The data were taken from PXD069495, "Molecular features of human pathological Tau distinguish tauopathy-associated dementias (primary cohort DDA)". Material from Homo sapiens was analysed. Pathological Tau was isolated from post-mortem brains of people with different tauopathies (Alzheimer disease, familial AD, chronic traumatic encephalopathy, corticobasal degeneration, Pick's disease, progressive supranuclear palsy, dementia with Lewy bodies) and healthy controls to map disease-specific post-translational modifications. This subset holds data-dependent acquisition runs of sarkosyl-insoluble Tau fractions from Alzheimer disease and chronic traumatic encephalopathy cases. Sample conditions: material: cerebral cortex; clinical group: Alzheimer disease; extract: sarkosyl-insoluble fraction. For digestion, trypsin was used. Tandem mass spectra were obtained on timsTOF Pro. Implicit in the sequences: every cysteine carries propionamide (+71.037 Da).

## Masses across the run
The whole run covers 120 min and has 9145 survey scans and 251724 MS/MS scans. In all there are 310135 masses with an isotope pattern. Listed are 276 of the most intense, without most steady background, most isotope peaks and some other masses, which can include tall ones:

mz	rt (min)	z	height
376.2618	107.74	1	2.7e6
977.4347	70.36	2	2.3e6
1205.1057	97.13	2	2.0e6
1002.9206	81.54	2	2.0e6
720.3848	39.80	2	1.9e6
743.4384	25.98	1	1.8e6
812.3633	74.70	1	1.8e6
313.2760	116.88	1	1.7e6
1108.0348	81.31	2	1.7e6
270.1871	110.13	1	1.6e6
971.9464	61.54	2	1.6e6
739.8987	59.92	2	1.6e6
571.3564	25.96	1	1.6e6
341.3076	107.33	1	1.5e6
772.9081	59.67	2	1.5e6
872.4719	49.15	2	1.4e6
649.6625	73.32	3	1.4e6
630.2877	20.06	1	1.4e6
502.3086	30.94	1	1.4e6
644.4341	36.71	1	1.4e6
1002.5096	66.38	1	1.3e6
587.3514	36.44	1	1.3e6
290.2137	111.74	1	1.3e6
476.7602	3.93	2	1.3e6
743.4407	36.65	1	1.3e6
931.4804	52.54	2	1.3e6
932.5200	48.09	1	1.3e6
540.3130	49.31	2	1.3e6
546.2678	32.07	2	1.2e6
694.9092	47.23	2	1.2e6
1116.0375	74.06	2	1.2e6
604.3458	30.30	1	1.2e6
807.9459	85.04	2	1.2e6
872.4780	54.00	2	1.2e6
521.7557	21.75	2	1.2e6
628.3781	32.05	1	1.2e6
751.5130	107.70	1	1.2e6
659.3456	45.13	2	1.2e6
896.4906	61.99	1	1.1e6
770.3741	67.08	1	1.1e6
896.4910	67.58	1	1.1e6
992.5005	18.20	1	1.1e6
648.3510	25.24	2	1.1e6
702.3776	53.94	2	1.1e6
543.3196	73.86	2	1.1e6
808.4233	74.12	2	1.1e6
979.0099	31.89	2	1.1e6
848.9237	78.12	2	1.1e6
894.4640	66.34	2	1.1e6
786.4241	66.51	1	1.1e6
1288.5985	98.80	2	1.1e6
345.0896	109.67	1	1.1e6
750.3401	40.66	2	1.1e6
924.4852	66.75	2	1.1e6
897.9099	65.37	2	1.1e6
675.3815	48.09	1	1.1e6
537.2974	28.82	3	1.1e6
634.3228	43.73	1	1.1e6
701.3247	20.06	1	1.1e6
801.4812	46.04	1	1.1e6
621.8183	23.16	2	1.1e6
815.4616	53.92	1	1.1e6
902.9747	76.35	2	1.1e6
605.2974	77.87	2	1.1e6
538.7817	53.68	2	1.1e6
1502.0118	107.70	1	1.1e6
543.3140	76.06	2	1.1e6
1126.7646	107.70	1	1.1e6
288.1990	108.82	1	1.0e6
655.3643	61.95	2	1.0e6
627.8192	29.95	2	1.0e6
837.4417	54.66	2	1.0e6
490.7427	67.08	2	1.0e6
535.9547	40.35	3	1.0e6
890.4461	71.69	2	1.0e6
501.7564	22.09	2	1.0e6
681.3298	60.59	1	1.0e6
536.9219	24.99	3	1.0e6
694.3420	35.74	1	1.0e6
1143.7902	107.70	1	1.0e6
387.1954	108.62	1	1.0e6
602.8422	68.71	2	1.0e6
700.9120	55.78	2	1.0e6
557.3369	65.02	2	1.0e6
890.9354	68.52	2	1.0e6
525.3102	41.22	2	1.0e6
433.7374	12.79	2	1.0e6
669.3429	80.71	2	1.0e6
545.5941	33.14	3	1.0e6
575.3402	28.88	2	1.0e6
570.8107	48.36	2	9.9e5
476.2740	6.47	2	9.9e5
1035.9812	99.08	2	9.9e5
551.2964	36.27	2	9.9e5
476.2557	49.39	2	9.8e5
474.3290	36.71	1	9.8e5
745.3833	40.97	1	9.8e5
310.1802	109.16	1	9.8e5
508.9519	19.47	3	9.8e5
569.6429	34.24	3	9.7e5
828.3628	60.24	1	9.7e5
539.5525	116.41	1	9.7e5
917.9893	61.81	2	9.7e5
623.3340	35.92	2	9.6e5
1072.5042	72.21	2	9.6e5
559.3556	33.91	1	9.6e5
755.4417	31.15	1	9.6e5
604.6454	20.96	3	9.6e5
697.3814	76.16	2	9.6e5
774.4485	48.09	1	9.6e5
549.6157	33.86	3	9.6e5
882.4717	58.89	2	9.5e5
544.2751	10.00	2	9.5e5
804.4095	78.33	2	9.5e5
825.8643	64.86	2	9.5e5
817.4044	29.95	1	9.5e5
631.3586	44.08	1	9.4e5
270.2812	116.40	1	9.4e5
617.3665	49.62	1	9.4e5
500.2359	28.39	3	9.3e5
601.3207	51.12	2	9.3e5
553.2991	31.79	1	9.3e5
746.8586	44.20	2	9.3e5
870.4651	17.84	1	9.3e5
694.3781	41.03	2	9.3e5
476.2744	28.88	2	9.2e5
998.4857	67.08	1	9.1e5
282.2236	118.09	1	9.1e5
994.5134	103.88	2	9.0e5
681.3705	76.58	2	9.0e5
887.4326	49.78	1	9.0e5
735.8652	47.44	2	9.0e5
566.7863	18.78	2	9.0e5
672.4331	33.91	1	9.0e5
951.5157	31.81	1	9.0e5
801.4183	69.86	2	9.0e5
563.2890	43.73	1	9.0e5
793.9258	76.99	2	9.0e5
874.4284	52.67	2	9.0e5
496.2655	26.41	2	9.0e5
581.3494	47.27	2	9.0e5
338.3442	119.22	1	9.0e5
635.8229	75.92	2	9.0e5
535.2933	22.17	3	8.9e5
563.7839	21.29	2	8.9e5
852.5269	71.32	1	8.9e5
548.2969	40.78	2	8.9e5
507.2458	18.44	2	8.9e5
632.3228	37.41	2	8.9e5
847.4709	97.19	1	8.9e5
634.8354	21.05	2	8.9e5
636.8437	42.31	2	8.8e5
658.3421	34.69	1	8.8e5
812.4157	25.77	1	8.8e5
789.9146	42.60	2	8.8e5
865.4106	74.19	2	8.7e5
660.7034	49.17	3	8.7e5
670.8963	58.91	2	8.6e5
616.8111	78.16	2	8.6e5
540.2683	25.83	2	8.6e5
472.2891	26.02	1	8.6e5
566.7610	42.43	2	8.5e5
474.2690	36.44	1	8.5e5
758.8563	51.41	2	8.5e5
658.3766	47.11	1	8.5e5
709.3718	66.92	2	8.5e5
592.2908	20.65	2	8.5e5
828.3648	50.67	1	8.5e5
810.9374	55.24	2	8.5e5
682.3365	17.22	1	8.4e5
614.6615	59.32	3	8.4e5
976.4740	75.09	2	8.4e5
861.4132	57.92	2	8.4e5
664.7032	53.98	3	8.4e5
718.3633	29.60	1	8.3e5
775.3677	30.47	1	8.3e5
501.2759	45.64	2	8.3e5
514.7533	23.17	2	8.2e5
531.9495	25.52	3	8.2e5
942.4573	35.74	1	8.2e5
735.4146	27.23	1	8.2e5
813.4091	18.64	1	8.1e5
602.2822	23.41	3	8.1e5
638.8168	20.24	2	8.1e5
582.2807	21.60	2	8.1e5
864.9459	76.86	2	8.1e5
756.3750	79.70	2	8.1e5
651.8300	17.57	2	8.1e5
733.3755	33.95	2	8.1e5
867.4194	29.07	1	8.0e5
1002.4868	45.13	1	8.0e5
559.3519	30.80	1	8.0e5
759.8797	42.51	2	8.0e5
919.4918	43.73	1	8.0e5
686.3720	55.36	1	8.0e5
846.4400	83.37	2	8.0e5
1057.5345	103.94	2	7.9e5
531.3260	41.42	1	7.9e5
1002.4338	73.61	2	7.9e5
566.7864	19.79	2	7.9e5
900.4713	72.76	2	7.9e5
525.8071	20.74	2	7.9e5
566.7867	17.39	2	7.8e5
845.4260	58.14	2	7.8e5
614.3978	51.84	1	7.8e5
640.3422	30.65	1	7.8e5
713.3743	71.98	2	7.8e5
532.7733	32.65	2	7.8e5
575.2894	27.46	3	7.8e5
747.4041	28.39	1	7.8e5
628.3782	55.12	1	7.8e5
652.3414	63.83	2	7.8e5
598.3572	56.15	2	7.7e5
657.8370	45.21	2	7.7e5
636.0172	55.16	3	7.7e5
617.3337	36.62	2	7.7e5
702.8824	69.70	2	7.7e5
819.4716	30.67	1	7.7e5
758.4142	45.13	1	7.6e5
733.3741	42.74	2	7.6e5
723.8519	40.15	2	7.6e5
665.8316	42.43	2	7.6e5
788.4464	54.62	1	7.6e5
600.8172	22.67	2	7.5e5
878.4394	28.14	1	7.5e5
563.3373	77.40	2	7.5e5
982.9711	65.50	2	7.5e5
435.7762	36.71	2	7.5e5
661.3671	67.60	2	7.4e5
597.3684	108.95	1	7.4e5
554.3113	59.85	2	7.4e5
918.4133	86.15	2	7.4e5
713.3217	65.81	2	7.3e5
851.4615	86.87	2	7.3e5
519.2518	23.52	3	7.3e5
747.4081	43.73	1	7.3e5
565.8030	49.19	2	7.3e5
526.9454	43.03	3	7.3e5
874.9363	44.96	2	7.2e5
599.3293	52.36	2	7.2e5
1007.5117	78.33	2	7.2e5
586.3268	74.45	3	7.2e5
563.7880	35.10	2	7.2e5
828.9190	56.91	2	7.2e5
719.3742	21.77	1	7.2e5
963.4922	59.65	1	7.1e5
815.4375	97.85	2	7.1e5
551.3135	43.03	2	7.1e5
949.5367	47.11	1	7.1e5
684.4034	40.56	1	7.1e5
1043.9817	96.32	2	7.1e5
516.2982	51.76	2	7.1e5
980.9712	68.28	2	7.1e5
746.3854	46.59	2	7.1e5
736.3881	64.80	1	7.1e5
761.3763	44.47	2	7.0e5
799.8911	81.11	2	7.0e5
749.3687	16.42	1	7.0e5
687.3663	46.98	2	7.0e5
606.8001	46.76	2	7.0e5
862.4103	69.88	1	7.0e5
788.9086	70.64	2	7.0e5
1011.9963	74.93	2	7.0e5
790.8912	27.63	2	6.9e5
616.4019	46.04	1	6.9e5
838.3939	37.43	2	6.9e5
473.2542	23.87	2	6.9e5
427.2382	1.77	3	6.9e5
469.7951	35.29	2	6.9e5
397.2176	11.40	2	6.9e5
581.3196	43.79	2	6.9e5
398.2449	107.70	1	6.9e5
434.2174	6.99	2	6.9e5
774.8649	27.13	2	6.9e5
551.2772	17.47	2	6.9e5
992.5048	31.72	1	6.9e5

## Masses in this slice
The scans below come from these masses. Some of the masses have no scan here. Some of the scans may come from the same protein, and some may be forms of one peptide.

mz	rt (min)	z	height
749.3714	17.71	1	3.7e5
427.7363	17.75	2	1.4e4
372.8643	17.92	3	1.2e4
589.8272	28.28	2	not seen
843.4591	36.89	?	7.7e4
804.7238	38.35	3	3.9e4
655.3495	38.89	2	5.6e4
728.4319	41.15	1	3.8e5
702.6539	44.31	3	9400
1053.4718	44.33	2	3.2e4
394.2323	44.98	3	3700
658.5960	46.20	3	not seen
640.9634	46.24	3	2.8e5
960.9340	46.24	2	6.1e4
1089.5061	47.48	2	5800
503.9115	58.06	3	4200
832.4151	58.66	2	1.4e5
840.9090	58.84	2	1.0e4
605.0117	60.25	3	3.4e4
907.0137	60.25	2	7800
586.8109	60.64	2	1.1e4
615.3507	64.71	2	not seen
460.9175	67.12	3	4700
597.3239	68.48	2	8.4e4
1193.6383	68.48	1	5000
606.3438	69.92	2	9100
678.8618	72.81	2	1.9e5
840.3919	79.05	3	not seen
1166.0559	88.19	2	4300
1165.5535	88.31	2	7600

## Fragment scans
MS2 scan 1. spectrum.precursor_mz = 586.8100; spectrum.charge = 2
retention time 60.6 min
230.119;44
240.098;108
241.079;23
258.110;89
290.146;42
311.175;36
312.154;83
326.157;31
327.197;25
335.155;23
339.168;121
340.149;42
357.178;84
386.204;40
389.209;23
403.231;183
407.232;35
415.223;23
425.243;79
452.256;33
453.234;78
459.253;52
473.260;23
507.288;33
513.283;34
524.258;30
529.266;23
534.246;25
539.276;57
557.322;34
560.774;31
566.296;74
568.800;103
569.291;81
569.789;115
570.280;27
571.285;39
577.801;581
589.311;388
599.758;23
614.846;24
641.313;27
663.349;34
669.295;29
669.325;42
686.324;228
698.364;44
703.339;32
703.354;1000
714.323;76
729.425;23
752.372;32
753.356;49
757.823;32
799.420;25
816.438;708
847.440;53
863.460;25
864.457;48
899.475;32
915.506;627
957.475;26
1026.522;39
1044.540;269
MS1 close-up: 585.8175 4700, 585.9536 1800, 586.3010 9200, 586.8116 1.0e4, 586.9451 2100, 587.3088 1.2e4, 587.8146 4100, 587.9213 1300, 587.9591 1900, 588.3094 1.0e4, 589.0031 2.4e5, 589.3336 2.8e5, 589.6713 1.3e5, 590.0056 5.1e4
Possible peptides:
1) QEVINWLDR: 99%
Fragment matches: 240.098 b2-H2O; 258.110 b2; 290.146 y2; 339.168 b3-H2O; 340.149 b3-NH3; 357.178 b3; 386.204 y3-NH3; 403.231 y3; 452.256 b4-H2O; 453.234 b4-NH3; 513.283 internal-VINW; 566.296 b5-H2O; 577.801 precursor-H2O^2; 589.311 y4; 686.324 y5-NH3; 703.354 y5; 752.372 b6-H2O; 753.356 b6-NH3; 816.438 y6; 915.506 y7; 1044.540 y8

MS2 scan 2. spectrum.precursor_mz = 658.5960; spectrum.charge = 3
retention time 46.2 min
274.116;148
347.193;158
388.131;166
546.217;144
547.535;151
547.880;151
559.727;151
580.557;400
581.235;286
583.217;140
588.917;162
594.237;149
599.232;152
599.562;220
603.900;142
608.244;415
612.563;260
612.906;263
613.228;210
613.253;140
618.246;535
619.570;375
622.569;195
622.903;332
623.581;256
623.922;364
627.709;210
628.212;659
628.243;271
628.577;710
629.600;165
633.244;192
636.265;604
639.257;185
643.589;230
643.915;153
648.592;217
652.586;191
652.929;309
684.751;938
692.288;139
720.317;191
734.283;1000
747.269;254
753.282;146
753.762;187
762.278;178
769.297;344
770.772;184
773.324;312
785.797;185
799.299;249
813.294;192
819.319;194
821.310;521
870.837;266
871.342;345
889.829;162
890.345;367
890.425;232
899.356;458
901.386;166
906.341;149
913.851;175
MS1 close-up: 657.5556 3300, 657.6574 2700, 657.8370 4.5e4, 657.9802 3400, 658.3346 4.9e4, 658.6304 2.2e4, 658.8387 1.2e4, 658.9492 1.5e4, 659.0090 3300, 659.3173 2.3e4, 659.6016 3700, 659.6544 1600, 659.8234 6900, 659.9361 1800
Possible peptides:
1) FSVCVLGDQQHCDEAK + an iron(III) ion in place of three protons (+52.911 Da) (site open): 40%
Fragment matches: 347.193 y3; 547.535 y13^3; 580.557 y14^3; 627.709 y10^2; 636.265 y5; 652.586 precursor-H2O^3; 652.929 precursor-NH3^3; 773.324 y6; 901.386 y7; 913.851 y15^2

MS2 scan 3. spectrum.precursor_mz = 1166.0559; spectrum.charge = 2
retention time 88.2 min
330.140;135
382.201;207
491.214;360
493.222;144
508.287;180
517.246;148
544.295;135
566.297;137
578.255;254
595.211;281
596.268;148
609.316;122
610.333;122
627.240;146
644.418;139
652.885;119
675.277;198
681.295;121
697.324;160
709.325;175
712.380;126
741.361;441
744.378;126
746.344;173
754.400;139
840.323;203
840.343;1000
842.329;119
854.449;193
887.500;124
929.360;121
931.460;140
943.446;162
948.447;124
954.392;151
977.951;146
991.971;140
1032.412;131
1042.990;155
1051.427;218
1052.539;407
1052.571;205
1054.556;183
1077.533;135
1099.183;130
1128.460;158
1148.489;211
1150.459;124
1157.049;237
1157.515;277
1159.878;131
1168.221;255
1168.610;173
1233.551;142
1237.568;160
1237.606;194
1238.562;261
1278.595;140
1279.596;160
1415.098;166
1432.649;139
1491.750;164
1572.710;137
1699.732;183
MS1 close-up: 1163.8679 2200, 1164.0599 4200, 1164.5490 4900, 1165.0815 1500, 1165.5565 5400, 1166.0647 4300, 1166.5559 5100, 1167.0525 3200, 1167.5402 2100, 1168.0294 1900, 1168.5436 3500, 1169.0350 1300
Possible peptides:
1) FVEDSFDPNIN[Deamidated]PTIGASFMTK: 45%
2) FVEDSFDPN[Deamidated]INPTIGASFMTK: 35%
These differ only in where the modification sits.
Fragment matches, assuming the first: 491.214 b4; 578.255 b5; 596.268 y5-NH3; 741.361 y7; 840.343 b7; 854.449 y8; 1042.990 y19^2; 1051.427 b9; 1052.539 y10; 1157.049 precursor-H2O^2; 1157.515 precursor-NH3^2; 1491.750 y14; 1572.710 b14-H2O

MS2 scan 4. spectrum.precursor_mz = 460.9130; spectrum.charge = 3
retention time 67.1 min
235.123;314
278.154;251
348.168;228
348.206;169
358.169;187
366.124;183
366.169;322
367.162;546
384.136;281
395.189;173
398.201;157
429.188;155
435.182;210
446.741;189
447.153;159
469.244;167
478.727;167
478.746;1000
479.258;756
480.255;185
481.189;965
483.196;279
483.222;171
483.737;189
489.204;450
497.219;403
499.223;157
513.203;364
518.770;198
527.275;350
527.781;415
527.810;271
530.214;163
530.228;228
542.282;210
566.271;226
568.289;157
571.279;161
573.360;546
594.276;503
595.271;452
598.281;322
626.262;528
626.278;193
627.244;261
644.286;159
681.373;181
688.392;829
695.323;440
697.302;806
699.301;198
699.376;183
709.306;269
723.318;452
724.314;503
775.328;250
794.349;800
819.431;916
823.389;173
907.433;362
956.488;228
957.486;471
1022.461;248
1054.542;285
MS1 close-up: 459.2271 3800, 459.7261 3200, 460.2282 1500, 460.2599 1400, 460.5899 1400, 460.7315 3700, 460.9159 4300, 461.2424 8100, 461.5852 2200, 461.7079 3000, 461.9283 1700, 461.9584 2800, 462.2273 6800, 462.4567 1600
Possible peptides:
1) VDIPHMDIEALK: 85%
Fragment matches: 478.746 y8^2; 527.275 y9^2; 527.781 y9^2 13C; 573.360 y5; 688.392 y6; 819.431 y7; 956.488 y8

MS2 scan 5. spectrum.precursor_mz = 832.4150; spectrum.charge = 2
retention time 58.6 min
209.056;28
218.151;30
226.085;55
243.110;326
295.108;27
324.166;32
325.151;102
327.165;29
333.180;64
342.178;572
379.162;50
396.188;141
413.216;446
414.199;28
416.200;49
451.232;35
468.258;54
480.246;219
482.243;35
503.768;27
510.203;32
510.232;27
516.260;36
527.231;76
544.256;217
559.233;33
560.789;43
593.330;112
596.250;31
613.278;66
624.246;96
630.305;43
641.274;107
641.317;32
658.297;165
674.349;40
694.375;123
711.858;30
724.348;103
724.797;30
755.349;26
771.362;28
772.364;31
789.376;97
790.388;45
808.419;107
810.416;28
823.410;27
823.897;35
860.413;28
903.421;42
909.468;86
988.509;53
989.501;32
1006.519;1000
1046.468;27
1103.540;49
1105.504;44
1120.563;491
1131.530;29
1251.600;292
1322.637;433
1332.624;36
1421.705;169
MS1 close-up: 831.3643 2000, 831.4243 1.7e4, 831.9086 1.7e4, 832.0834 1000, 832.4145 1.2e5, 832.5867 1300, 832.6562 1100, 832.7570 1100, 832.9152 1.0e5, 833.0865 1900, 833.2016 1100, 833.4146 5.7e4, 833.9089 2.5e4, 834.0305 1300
Possible peptides:
1) NQVAMNPTNTIFDAK: 99%
Fragment matches: 218.151 y2; 226.085 b2-NH3; 243.110 b2; 324.166 b3-H2O; 325.151 b3-NH3; 333.180 y3; 342.178 b3; 396.188 b4-NH3; 413.216 b4; 414.199 internal-PTNT; 480.246 y4; 503.768 y9^2; 516.260 a5; 527.231 b5-NH3; 544.256 b5; 560.789 y10^2; 593.330 y5; 630.305 a6; 641.274 b6-NH3; 658.297 b6; 674.349 internal-PTNTIF; 694.375 y6; 755.349 b7; 808.419 y7; 823.410 precursor-H2O^2; 823.897 precursor-NH3^2; 909.468 y8; 988.509 y9-H2O; 989.501 y9-NH3; 1006.519 y9; 1103.540 y10-NH3; 1120.563 y10; 1251.600 y11; 1322.637 y12; 1421.705 y13

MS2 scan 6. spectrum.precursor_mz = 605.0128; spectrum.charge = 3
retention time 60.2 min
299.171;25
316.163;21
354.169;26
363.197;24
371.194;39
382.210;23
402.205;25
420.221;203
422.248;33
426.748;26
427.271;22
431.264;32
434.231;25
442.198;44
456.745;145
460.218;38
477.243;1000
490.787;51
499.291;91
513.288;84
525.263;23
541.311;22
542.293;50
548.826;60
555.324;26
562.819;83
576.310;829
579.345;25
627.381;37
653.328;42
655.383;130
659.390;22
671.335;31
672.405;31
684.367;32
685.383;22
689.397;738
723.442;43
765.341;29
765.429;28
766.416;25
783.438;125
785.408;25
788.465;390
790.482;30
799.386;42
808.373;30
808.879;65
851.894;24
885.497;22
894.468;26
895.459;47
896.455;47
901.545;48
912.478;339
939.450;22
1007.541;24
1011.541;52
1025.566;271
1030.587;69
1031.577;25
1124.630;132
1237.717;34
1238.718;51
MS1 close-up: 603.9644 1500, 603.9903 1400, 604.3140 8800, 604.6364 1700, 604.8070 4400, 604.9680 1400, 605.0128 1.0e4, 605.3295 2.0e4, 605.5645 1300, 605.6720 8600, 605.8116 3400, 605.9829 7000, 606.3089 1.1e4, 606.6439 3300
Possible peptides:
1) LDKGQIQEIVLVGGSTR: 99%
Fragment matches: 299.171 internal-GQI; 363.197 y3; 371.194 internal-IQE; 402.205 y4-H2O; 420.221 y4; 427.271 internal-KGQI; 456.745 b8^2; 460.218 y5-NH3; 477.243 y5; 513.288 b9^2; 525.263 b5-NH3; 542.293 b5; 562.819 b10^2; 576.310 y6; 627.381 a6; 655.383 b6; 689.397 y7; 765.429 b7-H2O; 766.416 b7-NH3; 783.438 b7; 788.465 y8; 894.468 b8-H2O; 895.459 b8-NH3; 896.455 b8-NH3 13C; 901.545 y9; 912.478 b8; 1007.541 b9-H2O; 1025.566 b9; 1030.587 y10; 1124.630 b10; 1237.717 b11; 1238.718 b11 13C

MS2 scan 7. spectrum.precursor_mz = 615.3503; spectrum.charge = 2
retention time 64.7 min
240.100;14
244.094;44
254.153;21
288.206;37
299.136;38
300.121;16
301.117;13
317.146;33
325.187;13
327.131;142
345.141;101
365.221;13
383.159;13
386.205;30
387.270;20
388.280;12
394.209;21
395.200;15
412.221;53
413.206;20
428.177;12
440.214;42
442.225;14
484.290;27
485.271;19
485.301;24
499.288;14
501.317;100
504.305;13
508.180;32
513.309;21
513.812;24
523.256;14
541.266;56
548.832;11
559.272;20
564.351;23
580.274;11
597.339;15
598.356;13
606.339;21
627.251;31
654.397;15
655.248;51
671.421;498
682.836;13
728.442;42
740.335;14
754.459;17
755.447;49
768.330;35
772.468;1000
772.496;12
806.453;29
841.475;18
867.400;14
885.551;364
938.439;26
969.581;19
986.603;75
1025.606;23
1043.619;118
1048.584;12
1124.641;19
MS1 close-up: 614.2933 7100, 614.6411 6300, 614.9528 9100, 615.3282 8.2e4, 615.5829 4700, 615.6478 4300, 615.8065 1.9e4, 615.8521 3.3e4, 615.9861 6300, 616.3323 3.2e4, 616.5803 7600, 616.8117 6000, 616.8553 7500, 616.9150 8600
Possible peptides:
1) DAGTITGLNVLR: 99%
Fragment matches: 244.094 b3; 288.206 y2; 317.146 a4; 327.131 b4-H2O; 345.141 b4; 386.205 internal-TGLN; 387.270 y3; 440.214 b5-H2O; 484.290 y4-NH3; 501.317 y4; 513.309 y10-H2O^2; 513.812 y10-H2O^2 13C; 541.266 b6-H2O; 548.832 y11-H2O^2; 559.272 b6; 606.339 precursor-H2O^2; 654.397 y6-NH3; 671.421 y6; 754.459 y7-H2O; 755.447 y7-NH3; 772.468 y7; 885.551 y8; 969.581 y9-NH3; 986.603 y9; 1025.606 y10-H2O; 1043.619 y10

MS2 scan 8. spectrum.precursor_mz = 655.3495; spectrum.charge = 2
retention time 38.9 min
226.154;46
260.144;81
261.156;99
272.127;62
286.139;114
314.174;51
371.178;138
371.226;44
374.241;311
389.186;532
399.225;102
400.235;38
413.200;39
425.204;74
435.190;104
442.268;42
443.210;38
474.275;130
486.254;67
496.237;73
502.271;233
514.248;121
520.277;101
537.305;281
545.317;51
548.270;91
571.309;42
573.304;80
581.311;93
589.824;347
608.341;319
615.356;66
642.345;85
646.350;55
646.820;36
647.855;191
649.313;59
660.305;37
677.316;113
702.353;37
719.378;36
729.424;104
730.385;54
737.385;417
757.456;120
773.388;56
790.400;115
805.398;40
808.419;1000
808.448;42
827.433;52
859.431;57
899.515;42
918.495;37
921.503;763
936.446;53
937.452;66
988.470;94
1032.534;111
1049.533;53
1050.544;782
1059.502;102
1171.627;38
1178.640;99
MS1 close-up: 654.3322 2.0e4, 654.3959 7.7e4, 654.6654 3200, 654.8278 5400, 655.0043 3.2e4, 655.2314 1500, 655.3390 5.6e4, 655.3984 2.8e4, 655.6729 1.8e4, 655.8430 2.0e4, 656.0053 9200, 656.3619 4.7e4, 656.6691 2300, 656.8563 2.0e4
Possible peptides:
1) MKEIAEAYLGGK: 99%
Fragment matches: 260.144 b2; 261.156 y3; 272.127 internal-AEA; 314.174 internal-EIA; 371.178 b3-H2O; 371.226 internal-KEI; 374.241 y4; 389.186 b3; 435.190 internal-AEAY; 442.268 internal-KEIA; 474.275 a4; 502.271 b4; 520.277 y5-NH3; 537.305 y5; 573.304 b5; 581.311 y11-NH3^2; 589.824 y11^2; 608.341 y6; 702.353 b6; 719.378 y7-H2O; 737.385 y7; 773.388 b7; 790.400 y8-H2O; 808.419 y8; 921.503 y9; 936.446 b8; 1032.534 y10-H2O; 1049.533 b9; 1050.544 y10; 1178.640 y11

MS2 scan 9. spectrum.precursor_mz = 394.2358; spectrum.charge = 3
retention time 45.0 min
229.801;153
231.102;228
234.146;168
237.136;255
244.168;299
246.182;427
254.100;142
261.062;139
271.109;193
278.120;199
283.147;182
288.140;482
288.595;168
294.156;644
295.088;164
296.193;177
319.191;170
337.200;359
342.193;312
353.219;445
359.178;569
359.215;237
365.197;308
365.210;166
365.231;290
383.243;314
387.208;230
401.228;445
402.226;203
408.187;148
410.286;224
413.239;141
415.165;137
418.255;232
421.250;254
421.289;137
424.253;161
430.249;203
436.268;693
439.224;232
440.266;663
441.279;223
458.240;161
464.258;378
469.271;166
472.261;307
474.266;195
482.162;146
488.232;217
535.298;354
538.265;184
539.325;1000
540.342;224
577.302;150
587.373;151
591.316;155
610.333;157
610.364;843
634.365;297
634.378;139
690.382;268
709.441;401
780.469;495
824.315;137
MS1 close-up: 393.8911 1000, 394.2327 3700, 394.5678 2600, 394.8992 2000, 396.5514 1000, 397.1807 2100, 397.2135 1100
Possible peptides:
1) LCLAVAVGHVK: 99%
Fragment matches: 246.182 y2; 288.140 b2; 294.156 internal-VGH; 359.178 internal-CLA; 365.197 internal-AVGH; 365.231 y3-H2O; 383.243 y3; 401.228 b3; 440.266 y4; 472.261 b4; 539.325 y5; 610.364 y6; 709.441 y7; 780.469 y8

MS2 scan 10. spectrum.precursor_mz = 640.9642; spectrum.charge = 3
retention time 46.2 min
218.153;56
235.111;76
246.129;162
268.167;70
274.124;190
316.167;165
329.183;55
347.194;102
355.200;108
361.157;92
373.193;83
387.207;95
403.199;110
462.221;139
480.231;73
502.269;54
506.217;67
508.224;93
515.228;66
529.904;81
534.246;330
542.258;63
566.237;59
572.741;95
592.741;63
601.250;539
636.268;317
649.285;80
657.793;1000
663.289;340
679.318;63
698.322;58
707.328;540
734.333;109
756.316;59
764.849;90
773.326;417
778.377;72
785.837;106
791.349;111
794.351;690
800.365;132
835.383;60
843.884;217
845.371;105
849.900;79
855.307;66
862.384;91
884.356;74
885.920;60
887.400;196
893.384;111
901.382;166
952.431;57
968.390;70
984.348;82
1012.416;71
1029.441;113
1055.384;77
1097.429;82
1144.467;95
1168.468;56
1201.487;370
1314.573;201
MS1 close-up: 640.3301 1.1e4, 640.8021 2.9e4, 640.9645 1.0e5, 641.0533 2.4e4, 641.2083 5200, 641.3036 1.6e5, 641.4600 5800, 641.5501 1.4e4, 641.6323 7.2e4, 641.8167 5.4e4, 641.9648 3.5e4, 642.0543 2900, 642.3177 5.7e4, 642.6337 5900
Possible peptides:
1) FSVCVLGDQQHCDEAK: 99%
Fragment matches: 218.153 y2; 235.111 b2; 246.129 internal-VC-CO; 274.124 internal-VC; 316.167 b3-H2O; 329.183 y3-H2O; 347.194 y3; 361.157 internal-SVC; 373.193 internal-VCV; 387.207 internal-CVL; 462.221 y4; 480.231 a4; 506.217 y8-H2O^2; 508.224 b4; 515.228 y8^2; 529.904 y13^3; 572.741 y9^2; 592.741 y10-NH3^2; 601.250 y10^2; 636.268 y5; 649.285 y11-NH3^2; 657.793 y11^2; 698.322 y12-H2O^2; 707.328 y12^2; 773.326 y6; 785.837 y13-NH3^2; 794.351 y13^2; 843.884 y14^2; 884.356 y7-NH3; 887.400 y15^2; 901.382 y7; 1012.416 y8-NH3; 1029.441 y8; 1144.467 y9; 1201.487 y10; 1314.573 y11
Looks chimeric with: CFEKNEAIQAAHDAVAQEGQCR, charge 4, m/z 640.80; its peaks: 534.246 y4; 663.289 y5; 791.349 y6; 862.384 y7; 893.384 b7

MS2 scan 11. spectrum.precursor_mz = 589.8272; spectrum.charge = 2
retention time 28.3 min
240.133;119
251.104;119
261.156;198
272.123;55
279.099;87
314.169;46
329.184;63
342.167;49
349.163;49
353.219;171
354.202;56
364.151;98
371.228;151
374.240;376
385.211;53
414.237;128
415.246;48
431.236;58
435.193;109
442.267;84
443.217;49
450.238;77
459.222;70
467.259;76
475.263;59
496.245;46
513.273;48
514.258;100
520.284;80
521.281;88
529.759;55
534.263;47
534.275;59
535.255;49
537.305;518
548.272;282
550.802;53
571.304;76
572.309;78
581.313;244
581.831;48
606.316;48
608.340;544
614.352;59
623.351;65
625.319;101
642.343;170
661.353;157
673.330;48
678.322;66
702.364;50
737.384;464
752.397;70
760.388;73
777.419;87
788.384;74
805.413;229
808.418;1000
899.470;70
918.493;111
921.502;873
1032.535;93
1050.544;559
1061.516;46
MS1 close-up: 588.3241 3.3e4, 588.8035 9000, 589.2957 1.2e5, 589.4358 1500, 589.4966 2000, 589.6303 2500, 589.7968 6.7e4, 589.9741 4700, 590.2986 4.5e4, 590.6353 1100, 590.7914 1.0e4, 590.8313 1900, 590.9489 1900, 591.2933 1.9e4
Against scan 8, the neutral mass is about 131.04 Da lighter. The peaks in common include scan 8's y3, y4, y5, y6, y7, y8, y9 and y10. Shifted by that mass: scan 8's b4 to 371.228 (b3 here), b5 to 442.267 (b4 here), b6 to 571.304 (b5 here), b7 to 642.343 (b6 here), b8 to 805.413 (b7 here).
Possible peptides:
1) KEIAEAYLGGK: 99%
Fragment matches: 240.133 b2-H2O; 261.156 y3; 272.123 internal-AEA; 314.169 internal-EIA; 353.219 b3-H2O; 354.202 b3-NH3; 364.151 internal-EAY; 371.228 b3; 374.240 y4; 385.211 internal-IAEA; 442.267 b4; 537.305 y5; 571.304 b5; 581.313 precursor-NH3^2; 608.340 y6; 614.352 a6; 625.319 b6-NH3; 642.343 b6; 737.384 y7; 777.419 a7; 788.384 b7-NH3; 805.413 b7; 808.418 y8; 918.493 b8; 921.502 y9; 1032.535 b10; 1050.544 y10

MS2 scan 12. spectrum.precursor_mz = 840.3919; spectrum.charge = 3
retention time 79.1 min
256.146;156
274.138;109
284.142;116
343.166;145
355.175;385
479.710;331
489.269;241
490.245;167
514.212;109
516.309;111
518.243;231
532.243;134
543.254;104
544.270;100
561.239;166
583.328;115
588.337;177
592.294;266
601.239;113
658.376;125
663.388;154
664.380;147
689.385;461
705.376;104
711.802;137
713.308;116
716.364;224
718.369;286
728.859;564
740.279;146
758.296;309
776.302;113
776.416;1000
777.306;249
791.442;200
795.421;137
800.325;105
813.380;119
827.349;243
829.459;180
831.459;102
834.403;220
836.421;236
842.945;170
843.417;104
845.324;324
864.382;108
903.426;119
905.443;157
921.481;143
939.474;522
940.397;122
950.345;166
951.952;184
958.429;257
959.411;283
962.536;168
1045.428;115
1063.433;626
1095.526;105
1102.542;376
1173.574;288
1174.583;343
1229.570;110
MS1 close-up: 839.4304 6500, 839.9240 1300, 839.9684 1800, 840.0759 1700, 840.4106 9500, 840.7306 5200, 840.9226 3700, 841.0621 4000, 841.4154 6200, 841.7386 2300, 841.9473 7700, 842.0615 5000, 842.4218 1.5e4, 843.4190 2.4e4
Possible peptides:
1) SGAGTEDSACIPWAYYSTVDQVK: 90%
Fragment matches: 355.175 internal-PWA; 489.269 y4; 518.243 internal-PWAY; 543.254 y9-NH3^2; 588.337 y5; 689.385 y6; 728.859 y12^2; 758.296 b9-H2O; 776.302 b9; 776.416 y7; 921.481 y8-H2O; 939.474 y8; 950.345 b10; 1045.428 b11-H2O; 1063.433 b11; 1102.542 y9; 1173.574 y10; 1174.583 y10 13C

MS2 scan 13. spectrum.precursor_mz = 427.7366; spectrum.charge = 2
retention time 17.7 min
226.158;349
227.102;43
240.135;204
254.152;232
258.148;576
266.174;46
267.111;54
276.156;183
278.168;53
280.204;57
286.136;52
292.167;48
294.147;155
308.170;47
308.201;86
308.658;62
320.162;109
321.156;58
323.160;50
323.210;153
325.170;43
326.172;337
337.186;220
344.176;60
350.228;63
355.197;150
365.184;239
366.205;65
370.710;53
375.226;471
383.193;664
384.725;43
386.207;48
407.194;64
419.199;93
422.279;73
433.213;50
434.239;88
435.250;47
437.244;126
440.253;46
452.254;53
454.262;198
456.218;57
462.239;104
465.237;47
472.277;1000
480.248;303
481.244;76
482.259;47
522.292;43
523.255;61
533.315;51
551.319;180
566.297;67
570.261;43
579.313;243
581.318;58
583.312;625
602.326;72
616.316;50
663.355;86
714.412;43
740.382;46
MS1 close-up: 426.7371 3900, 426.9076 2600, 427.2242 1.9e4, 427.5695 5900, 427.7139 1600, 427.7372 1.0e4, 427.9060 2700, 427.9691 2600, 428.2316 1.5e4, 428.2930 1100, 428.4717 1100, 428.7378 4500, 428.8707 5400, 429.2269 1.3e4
Possible peptides:
1) GT[Dehydrated]LEPVEK: 50%
2) GTLE[Dehydrated]PVEK: 35%
These differ only in where the modification sits.
Fragment matches, assuming the first: 226.158 a3; 227.102 internal-EP; 254.152 b3; 258.148 y2-H2O; 276.156 y2; 326.172 internal-T[Dehydrated]LE; 355.197 a4; 365.184 b4-H2O; 375.226 y3; 383.193 b4; 452.254 a5; 454.262 y4-H2O; 462.239 b5-H2O; 472.277 y4; 480.248 b5; 551.319 a6; 579.313 b6; 583.312 y5-H2O; 714.412 y6

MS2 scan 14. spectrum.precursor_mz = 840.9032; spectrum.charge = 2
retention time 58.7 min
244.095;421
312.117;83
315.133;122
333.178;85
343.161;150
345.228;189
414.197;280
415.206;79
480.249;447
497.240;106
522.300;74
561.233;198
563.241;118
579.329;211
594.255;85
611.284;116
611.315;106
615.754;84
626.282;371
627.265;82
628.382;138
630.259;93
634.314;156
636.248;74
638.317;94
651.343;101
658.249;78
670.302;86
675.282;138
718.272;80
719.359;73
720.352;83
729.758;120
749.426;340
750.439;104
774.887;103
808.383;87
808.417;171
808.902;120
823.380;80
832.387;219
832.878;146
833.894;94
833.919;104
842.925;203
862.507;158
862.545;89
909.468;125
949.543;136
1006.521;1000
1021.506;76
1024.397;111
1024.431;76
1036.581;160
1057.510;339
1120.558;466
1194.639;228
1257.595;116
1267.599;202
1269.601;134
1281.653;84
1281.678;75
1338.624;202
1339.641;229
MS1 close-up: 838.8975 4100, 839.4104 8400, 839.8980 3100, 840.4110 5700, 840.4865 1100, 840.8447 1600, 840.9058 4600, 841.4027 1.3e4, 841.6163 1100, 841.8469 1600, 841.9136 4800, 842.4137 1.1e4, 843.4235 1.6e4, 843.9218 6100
Relative to scan 5, this peptide measures about 16.98 Da heavier. Recurring here: that scan's y3, y4, y7, y8, y9 and y10. Shifted by that mass: that scan's b5 to 561.233, b6 to 675.282.
Possible peptides:
1) N[Deamidated]QVAM[Oxidation]NPTNTIFDAK: 85%
2) NQ[Deamidated]VAM[Oxidation]NPTNTIFDAK: 15%
These differ only in where the modification sits.
Fragment matches, assuming the first: 244.095 b2; 333.178 y3; 343.161 b3; 414.197 b4; 480.249 y4; 561.233 b5; 634.314 y11^2; 658.249 b6-NH3; 675.282 b6; 719.359 y13^2; 774.887 y14-NH3^2; 808.417 y7; 808.902 precursor-CH4SO^2; 832.387 precursor-NH3^2; 909.468 y8; 1006.521 y9; 1120.558 y10; 1267.599 y11; 1338.624 y12

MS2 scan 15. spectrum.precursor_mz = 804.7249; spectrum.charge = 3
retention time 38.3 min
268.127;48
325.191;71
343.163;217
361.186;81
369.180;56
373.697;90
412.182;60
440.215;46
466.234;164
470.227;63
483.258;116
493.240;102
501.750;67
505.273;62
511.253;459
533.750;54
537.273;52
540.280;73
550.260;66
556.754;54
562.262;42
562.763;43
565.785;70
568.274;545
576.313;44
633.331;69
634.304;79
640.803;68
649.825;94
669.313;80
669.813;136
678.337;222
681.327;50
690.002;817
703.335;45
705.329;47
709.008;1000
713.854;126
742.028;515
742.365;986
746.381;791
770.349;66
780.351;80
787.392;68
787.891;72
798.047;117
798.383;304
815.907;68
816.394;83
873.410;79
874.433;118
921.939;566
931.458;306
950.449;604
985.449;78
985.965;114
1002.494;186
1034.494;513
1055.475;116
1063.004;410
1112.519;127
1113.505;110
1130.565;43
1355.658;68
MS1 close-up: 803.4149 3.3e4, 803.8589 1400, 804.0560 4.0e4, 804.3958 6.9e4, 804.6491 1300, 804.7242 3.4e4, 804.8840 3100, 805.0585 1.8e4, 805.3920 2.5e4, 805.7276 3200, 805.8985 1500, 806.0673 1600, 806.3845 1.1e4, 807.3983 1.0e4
Possible peptides:
1) LSSVGGETSLAEMIATLSDACER as its M+1 isotope: 35%
2) RPEGAGMELGGGEERLPEESRR: 20%
Different peptides fit this precursor.
Fragment matches, assuming the first: 483.258 b6-H2O; 640.803 y11^2; 705.329 y12^2; 798.383 precursor-H2O^3; 931.458 b10; 1002.494 b11

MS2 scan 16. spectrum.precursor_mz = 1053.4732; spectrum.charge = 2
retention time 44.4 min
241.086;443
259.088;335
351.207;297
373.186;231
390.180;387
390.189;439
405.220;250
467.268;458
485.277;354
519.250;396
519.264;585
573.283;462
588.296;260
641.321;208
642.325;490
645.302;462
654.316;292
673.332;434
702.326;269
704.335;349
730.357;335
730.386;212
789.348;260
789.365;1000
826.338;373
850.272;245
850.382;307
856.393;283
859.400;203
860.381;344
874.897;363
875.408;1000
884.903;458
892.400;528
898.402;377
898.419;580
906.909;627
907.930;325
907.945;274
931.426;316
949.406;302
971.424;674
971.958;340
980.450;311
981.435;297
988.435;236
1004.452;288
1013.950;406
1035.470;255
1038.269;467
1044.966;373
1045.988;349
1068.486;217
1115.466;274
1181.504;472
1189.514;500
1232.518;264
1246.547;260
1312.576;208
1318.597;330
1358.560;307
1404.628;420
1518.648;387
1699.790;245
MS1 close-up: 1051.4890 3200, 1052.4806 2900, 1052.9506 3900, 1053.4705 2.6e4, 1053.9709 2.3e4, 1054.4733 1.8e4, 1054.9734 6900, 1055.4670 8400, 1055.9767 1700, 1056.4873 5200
Possible peptides:
1) LYQGGPGGGSGGGGSGASGGPTIEE: 99%
Fragment matches: 259.088 y2-H2O; 390.189 y3; 405.220 b3; 519.250 b5; 588.296 y5; 645.302 y6; 673.332 b7; 702.326 y7; 730.357 b8; 789.365 y8; 856.393 b10-H2O; 931.426 b11; 971.424 b12-NH3; 988.435 b12; 1004.452 y11; 1044.966 precursor-NH3^2; 1189.514 b15; 1232.518 y15; 1246.547 b16; 1358.560 y17-H2O; 1404.628 b18; 1518.648 b20

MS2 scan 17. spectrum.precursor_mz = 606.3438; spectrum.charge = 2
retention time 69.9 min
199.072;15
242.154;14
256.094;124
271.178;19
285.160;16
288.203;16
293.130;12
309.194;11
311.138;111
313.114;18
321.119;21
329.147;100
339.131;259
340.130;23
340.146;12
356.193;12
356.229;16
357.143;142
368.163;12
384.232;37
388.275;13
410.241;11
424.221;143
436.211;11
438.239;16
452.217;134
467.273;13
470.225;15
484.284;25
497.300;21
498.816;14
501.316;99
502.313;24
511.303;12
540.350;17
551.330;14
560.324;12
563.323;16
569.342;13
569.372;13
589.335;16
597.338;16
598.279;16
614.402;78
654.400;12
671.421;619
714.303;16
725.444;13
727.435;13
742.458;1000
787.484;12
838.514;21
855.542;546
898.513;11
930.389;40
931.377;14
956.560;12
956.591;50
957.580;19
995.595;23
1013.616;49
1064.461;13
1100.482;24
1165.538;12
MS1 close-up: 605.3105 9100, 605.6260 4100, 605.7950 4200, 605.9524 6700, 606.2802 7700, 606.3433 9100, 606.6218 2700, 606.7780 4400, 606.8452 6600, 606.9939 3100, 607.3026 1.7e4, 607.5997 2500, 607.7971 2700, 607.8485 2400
Possible peptides:
1) DAGTIT[Dehydrated]GLNVLR: 15%
2) DAGT[Dehydrated]ITGLNVLR: 10%
3) D[Dehydrated]AGTITGLNVLR: 10%
These differ only in where the modification sits.
Fragment matches, assuming the first: 271.178 y2-NH3; 288.203 y2; 484.284 y4-NH3; 501.316 y4; 597.338 precursor-H2O^2; 598.279 b7; 614.402 y5; 654.400 y6-NH3; 671.421 y6

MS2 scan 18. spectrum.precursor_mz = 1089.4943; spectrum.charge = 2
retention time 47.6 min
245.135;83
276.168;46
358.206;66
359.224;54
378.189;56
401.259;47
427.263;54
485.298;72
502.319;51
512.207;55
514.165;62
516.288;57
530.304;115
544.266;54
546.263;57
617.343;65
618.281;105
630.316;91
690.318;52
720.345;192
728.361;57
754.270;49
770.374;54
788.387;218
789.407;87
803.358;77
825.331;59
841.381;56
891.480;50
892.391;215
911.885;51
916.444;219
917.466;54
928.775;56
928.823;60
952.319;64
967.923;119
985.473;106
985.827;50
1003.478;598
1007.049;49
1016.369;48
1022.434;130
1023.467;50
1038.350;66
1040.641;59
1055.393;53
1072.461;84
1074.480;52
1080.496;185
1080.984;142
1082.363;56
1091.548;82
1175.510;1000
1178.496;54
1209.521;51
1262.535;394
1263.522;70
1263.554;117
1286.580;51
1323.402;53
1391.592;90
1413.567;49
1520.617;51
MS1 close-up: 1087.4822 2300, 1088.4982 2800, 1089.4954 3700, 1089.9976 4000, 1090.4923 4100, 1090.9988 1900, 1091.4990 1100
Possible peptides:
1) MLLATEEQSPGEGDGNCVTR: 90%
Fragment matches: 245.135 b2; 276.168 y2; 358.206 y3-NH3; 530.304 b5; 720.345 y6; 770.374 b7-H2O; 788.387 b7; 892.391 y8; 916.444 b8; 985.473 b9-H2O; 1003.478 b9; 1080.496 precursor-H2O^2; 1080.984 precursor-NH3^2; 1175.510 y11; 1262.535 y12; 1286.580 b12

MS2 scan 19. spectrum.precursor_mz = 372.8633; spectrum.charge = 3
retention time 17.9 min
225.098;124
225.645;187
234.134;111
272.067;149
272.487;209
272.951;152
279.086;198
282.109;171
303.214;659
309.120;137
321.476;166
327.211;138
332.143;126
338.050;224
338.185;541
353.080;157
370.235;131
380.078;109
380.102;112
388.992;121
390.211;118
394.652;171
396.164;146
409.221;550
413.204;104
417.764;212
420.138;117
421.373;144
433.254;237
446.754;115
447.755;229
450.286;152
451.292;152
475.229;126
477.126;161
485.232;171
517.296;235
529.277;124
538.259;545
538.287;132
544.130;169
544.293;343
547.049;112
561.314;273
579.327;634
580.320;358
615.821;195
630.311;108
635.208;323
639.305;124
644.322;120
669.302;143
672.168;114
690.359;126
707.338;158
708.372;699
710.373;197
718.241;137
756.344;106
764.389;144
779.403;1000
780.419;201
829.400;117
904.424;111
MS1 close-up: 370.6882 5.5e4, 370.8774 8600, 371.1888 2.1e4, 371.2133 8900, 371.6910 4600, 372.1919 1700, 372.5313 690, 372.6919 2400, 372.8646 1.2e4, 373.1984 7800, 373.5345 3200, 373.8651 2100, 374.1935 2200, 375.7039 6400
Possible peptides:
1) SHLAEEFKR: 99%
Fragment matches: 225.098 b2; 225.645 y3^2; 303.214 y2; 338.185 b3; 390.211 y6^2; 409.221 b4; 433.254 y3-NH3; 446.754 y7^2; 450.286 y3; 538.259 b5; 561.314 y4-H2O; 579.327 y4; 690.359 y5-H2O; 708.372 y5; 779.403 y6

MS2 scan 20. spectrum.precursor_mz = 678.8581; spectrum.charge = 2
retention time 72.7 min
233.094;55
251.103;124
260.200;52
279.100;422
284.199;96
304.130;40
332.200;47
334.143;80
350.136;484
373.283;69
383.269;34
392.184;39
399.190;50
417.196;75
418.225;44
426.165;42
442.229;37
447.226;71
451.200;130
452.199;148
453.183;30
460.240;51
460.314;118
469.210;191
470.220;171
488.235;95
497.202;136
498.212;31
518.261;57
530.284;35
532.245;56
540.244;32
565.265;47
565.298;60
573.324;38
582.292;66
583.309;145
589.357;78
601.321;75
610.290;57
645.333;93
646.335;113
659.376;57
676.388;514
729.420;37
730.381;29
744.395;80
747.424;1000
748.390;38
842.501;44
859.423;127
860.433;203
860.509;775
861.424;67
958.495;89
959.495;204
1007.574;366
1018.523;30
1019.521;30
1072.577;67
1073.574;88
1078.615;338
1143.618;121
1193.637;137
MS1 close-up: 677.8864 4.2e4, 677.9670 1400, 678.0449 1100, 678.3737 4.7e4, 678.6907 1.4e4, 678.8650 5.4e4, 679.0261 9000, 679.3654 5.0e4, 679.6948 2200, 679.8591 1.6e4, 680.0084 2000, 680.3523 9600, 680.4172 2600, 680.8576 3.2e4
Possible peptides:
1) YDAFLASESLIK: 99%
Fragment matches: 251.103 a2; 260.200 y2; 279.100 b2; 332.200 internal-AFL; 334.143 internal-DAF; 350.136 b3; 373.283 y3; 417.196 internal-SESL; 447.226 internal-DAFL; 460.314 y4; 469.210 a4; 497.202 b4; 582.292 a5; 589.357 y5; 610.290 b5; 676.388 y6; 729.420 y7-H2O; 747.424 y7; 842.501 y8-H2O; 860.509 y8; 1007.574 y9; 1078.615 y10; 1193.637 y11
Looks chimeric with: LVAIVDVIDQNR, charge 2, m/z 677.89; its peaks: 284.199 b3; 532.245 y4; 645.333 y5; 859.423 y7; 958.495 y8

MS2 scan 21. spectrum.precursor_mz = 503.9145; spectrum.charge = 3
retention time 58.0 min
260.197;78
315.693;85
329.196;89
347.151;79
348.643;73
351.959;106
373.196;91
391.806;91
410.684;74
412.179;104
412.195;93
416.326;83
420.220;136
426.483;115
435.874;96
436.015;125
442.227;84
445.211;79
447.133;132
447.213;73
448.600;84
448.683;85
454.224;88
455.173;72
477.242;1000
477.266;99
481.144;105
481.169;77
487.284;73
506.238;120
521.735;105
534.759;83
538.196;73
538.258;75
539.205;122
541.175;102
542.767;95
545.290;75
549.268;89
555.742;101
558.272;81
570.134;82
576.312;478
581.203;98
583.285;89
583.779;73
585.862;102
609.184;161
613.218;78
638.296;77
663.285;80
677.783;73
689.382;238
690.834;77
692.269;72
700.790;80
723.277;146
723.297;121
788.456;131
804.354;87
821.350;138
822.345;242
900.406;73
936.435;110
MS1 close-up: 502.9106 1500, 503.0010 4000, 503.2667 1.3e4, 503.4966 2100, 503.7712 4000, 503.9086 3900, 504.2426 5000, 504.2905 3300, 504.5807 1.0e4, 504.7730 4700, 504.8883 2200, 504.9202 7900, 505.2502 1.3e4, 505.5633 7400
Possible peptides:
1) GQIQEIVLVGGSTR + an iron(III) ion in place of three protons (+52.911 Da) (site open): 40%
Fragment matches: 420.220 y4; 477.242 y5; 576.312 y6; 609.184 b5; 689.382 y7; 788.456 y8; 821.350 b7

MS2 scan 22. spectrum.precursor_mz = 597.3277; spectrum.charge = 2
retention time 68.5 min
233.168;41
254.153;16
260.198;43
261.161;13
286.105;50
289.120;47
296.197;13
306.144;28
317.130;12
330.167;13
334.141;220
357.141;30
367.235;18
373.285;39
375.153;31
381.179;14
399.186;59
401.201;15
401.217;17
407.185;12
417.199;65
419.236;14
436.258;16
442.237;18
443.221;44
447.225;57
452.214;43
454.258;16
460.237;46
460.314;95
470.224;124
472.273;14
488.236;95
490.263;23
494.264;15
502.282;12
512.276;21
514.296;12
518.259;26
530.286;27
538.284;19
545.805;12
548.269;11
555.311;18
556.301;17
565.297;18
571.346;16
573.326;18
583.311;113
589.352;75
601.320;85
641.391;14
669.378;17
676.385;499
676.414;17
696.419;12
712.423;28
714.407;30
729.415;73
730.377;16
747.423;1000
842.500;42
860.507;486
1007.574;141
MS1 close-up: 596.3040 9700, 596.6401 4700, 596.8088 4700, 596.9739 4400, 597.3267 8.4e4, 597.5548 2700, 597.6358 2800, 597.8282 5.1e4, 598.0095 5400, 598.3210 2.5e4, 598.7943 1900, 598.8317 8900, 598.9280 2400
Relative to scan 20, the neutral mass is about 163.06 Da lighter. The peaks in common include scan 20's y2, y3, y4, y5, y6, y7, y8 and y9. Moved by the same mass: scan 20's b4 to 334.141 (b3 here), b5 to 447.225 (b4 here).
Possible peptides:
1) DAFLASESLIK: 99%
Fragment matches: 260.198 y2; 261.161 internal-FL; 306.144 a3; 330.167 internal-ESL; 334.141 b3; 373.285 y3; 375.153 internal-ASES; 401.201 internal-LASE; 417.199 internal-SESL; 447.225 b4; 460.314 y4; 490.263 a5; 518.259 b5; 571.346 y5-H2O; 589.352 y5; 676.385 y6; 729.415 y7-H2O; 747.423 y7; 842.500 y8-H2O; 860.507 y8; 1007.574 y9

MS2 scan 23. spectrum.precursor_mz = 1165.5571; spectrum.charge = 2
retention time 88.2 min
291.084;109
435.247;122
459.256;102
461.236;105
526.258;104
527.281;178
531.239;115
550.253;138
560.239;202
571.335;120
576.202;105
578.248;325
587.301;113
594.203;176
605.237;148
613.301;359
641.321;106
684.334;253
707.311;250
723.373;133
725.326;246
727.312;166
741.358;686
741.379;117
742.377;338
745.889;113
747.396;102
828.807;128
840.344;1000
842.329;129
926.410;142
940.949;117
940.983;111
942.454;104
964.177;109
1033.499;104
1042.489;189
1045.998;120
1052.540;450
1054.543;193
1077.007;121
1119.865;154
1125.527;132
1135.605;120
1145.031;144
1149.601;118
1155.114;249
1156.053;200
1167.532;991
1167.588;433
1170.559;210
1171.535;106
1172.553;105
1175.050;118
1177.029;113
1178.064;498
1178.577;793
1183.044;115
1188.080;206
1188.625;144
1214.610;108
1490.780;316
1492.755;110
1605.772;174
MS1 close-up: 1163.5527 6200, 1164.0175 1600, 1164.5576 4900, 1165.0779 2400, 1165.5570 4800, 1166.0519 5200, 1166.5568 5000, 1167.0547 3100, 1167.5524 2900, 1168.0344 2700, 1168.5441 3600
Possible peptides:
1) FVEDSFDPNINPTIGASFMTK: 90%
Fragment matches: 527.281 internal-PTIGAS; 550.253 a5; 560.239 b5-H2O; 578.248 b5; 613.301 y5; 684.334 y6; 707.311 b6-H2O; 725.326 b6; 741.358 y7; 745.889 y14^2; 840.344 b7; 1033.499 y19-H2O^2; 1042.489 y19^2; 1052.540 y10; 1490.780 y14; 1605.772 y15

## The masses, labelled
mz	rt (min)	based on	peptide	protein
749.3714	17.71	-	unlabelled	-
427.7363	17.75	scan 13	GT[Dehydrated]LEPVEK (site uncertain)	HSPA2 (or a close relative)
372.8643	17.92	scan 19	SHLAEEFKR	HSPA2
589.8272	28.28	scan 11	KEIAEAYLGGK	HSPA2
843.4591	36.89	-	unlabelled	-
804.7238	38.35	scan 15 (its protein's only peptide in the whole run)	LSSVGGETSLAEMIATLSDACER as its M+1 isotope (only a guess)	KIDINS220, if the peptide is right (rests on one peptide)
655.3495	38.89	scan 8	MKEIAEAYLGGK	HSPA2
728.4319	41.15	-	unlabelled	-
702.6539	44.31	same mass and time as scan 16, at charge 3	LYQGGPGGGSGGGGSGASGGPTIEE	HSPA2
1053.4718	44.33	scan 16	LYQGGPGGGSGGGGSGASGGPTIEE	HSPA2
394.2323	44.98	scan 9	LCLAVAVGHVK	RPL10A
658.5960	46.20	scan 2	FSVCVLGDQQHCDEAK and an iron(III) ion in place of three protons (+52.911 Da), position not fixed by the fragments (only a guess)	RPL10A, if the peptide is right
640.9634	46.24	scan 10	FSVCVLGDQQHCDEAK	RPL10A
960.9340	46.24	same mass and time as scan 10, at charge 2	FSVCVLGDQQHCDEAK	RPL10A
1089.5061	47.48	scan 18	MLLATEEQSPGEGDGNCVTR	CP
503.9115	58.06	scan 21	GQIQEIVLVGGSTR with an iron(III) ion in place of three protons (+52.911 Da); the site is not settled (only a guess)	HSPA2, if the peptide is right
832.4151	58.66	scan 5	NQVAMNPTNTIFDAK	HSPA2
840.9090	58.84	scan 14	N[Deamidated]QVAM[Oxidation]NPTNTIFDAK (site uncertain)	HSPA2
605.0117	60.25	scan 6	LDKGQIQEIVLVGGSTR	HSPA2
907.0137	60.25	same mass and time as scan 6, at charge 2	LDKGQIQEIVLVGGSTR	HSPA2
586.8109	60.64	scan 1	QEVINWLDR	HSPA2
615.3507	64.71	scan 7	DAGTITGLNVLR	HSPA2
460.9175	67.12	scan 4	VDIPHMDIEALK	RPL10A
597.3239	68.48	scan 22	DAFLASESLIK	RPL10A
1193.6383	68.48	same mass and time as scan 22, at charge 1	DAFLASESLIK	RPL10A
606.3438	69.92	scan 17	DAGTIT[Dehydrated]GLNVLR (only a guess)	HSPA2, if the peptide is right
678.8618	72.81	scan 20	YDAFLASESLIK	RPL10A
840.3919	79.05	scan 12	SGAGTEDSACIPWAYYSTVDQVK	CP
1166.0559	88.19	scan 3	FVEDSFDPNIN[Deamidated]PTIGASFMTK (site uncertain)	RAB22A
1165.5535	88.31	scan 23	FVEDSFDPNINPTIGASFMTK	RAB22A

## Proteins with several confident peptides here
- Scans 1, 5, 6, 7, 8, 11, 13, 14, 16 and 19: 9 peptides of Heat shock-related 70 kDa protein 2 (HSPA2, P54652). These scans cover residues 58-72, 128-139, 161-172, 242-250, 315-322, 329-345, 578-586 and 613-637 of its 639 residues. 1 of the peptides could also come from a close relative. Scans 17 and 21 may belong here too.
- Scans 4, 9, 10, 20 and 22: 5 peptides of Large ribosomal subunit protein uL1 (RPL10A, P62906). These scans cover residues 63-78, 80-91, 107-118 and 163-173 of its 217 residues. Scan 2 may belong here too.
- Scans 12 and 18: 2 peptides of Ceruloplasmin (CP, P00450). These scans cover residues 158-177 and 865-887 of its 1065 residues.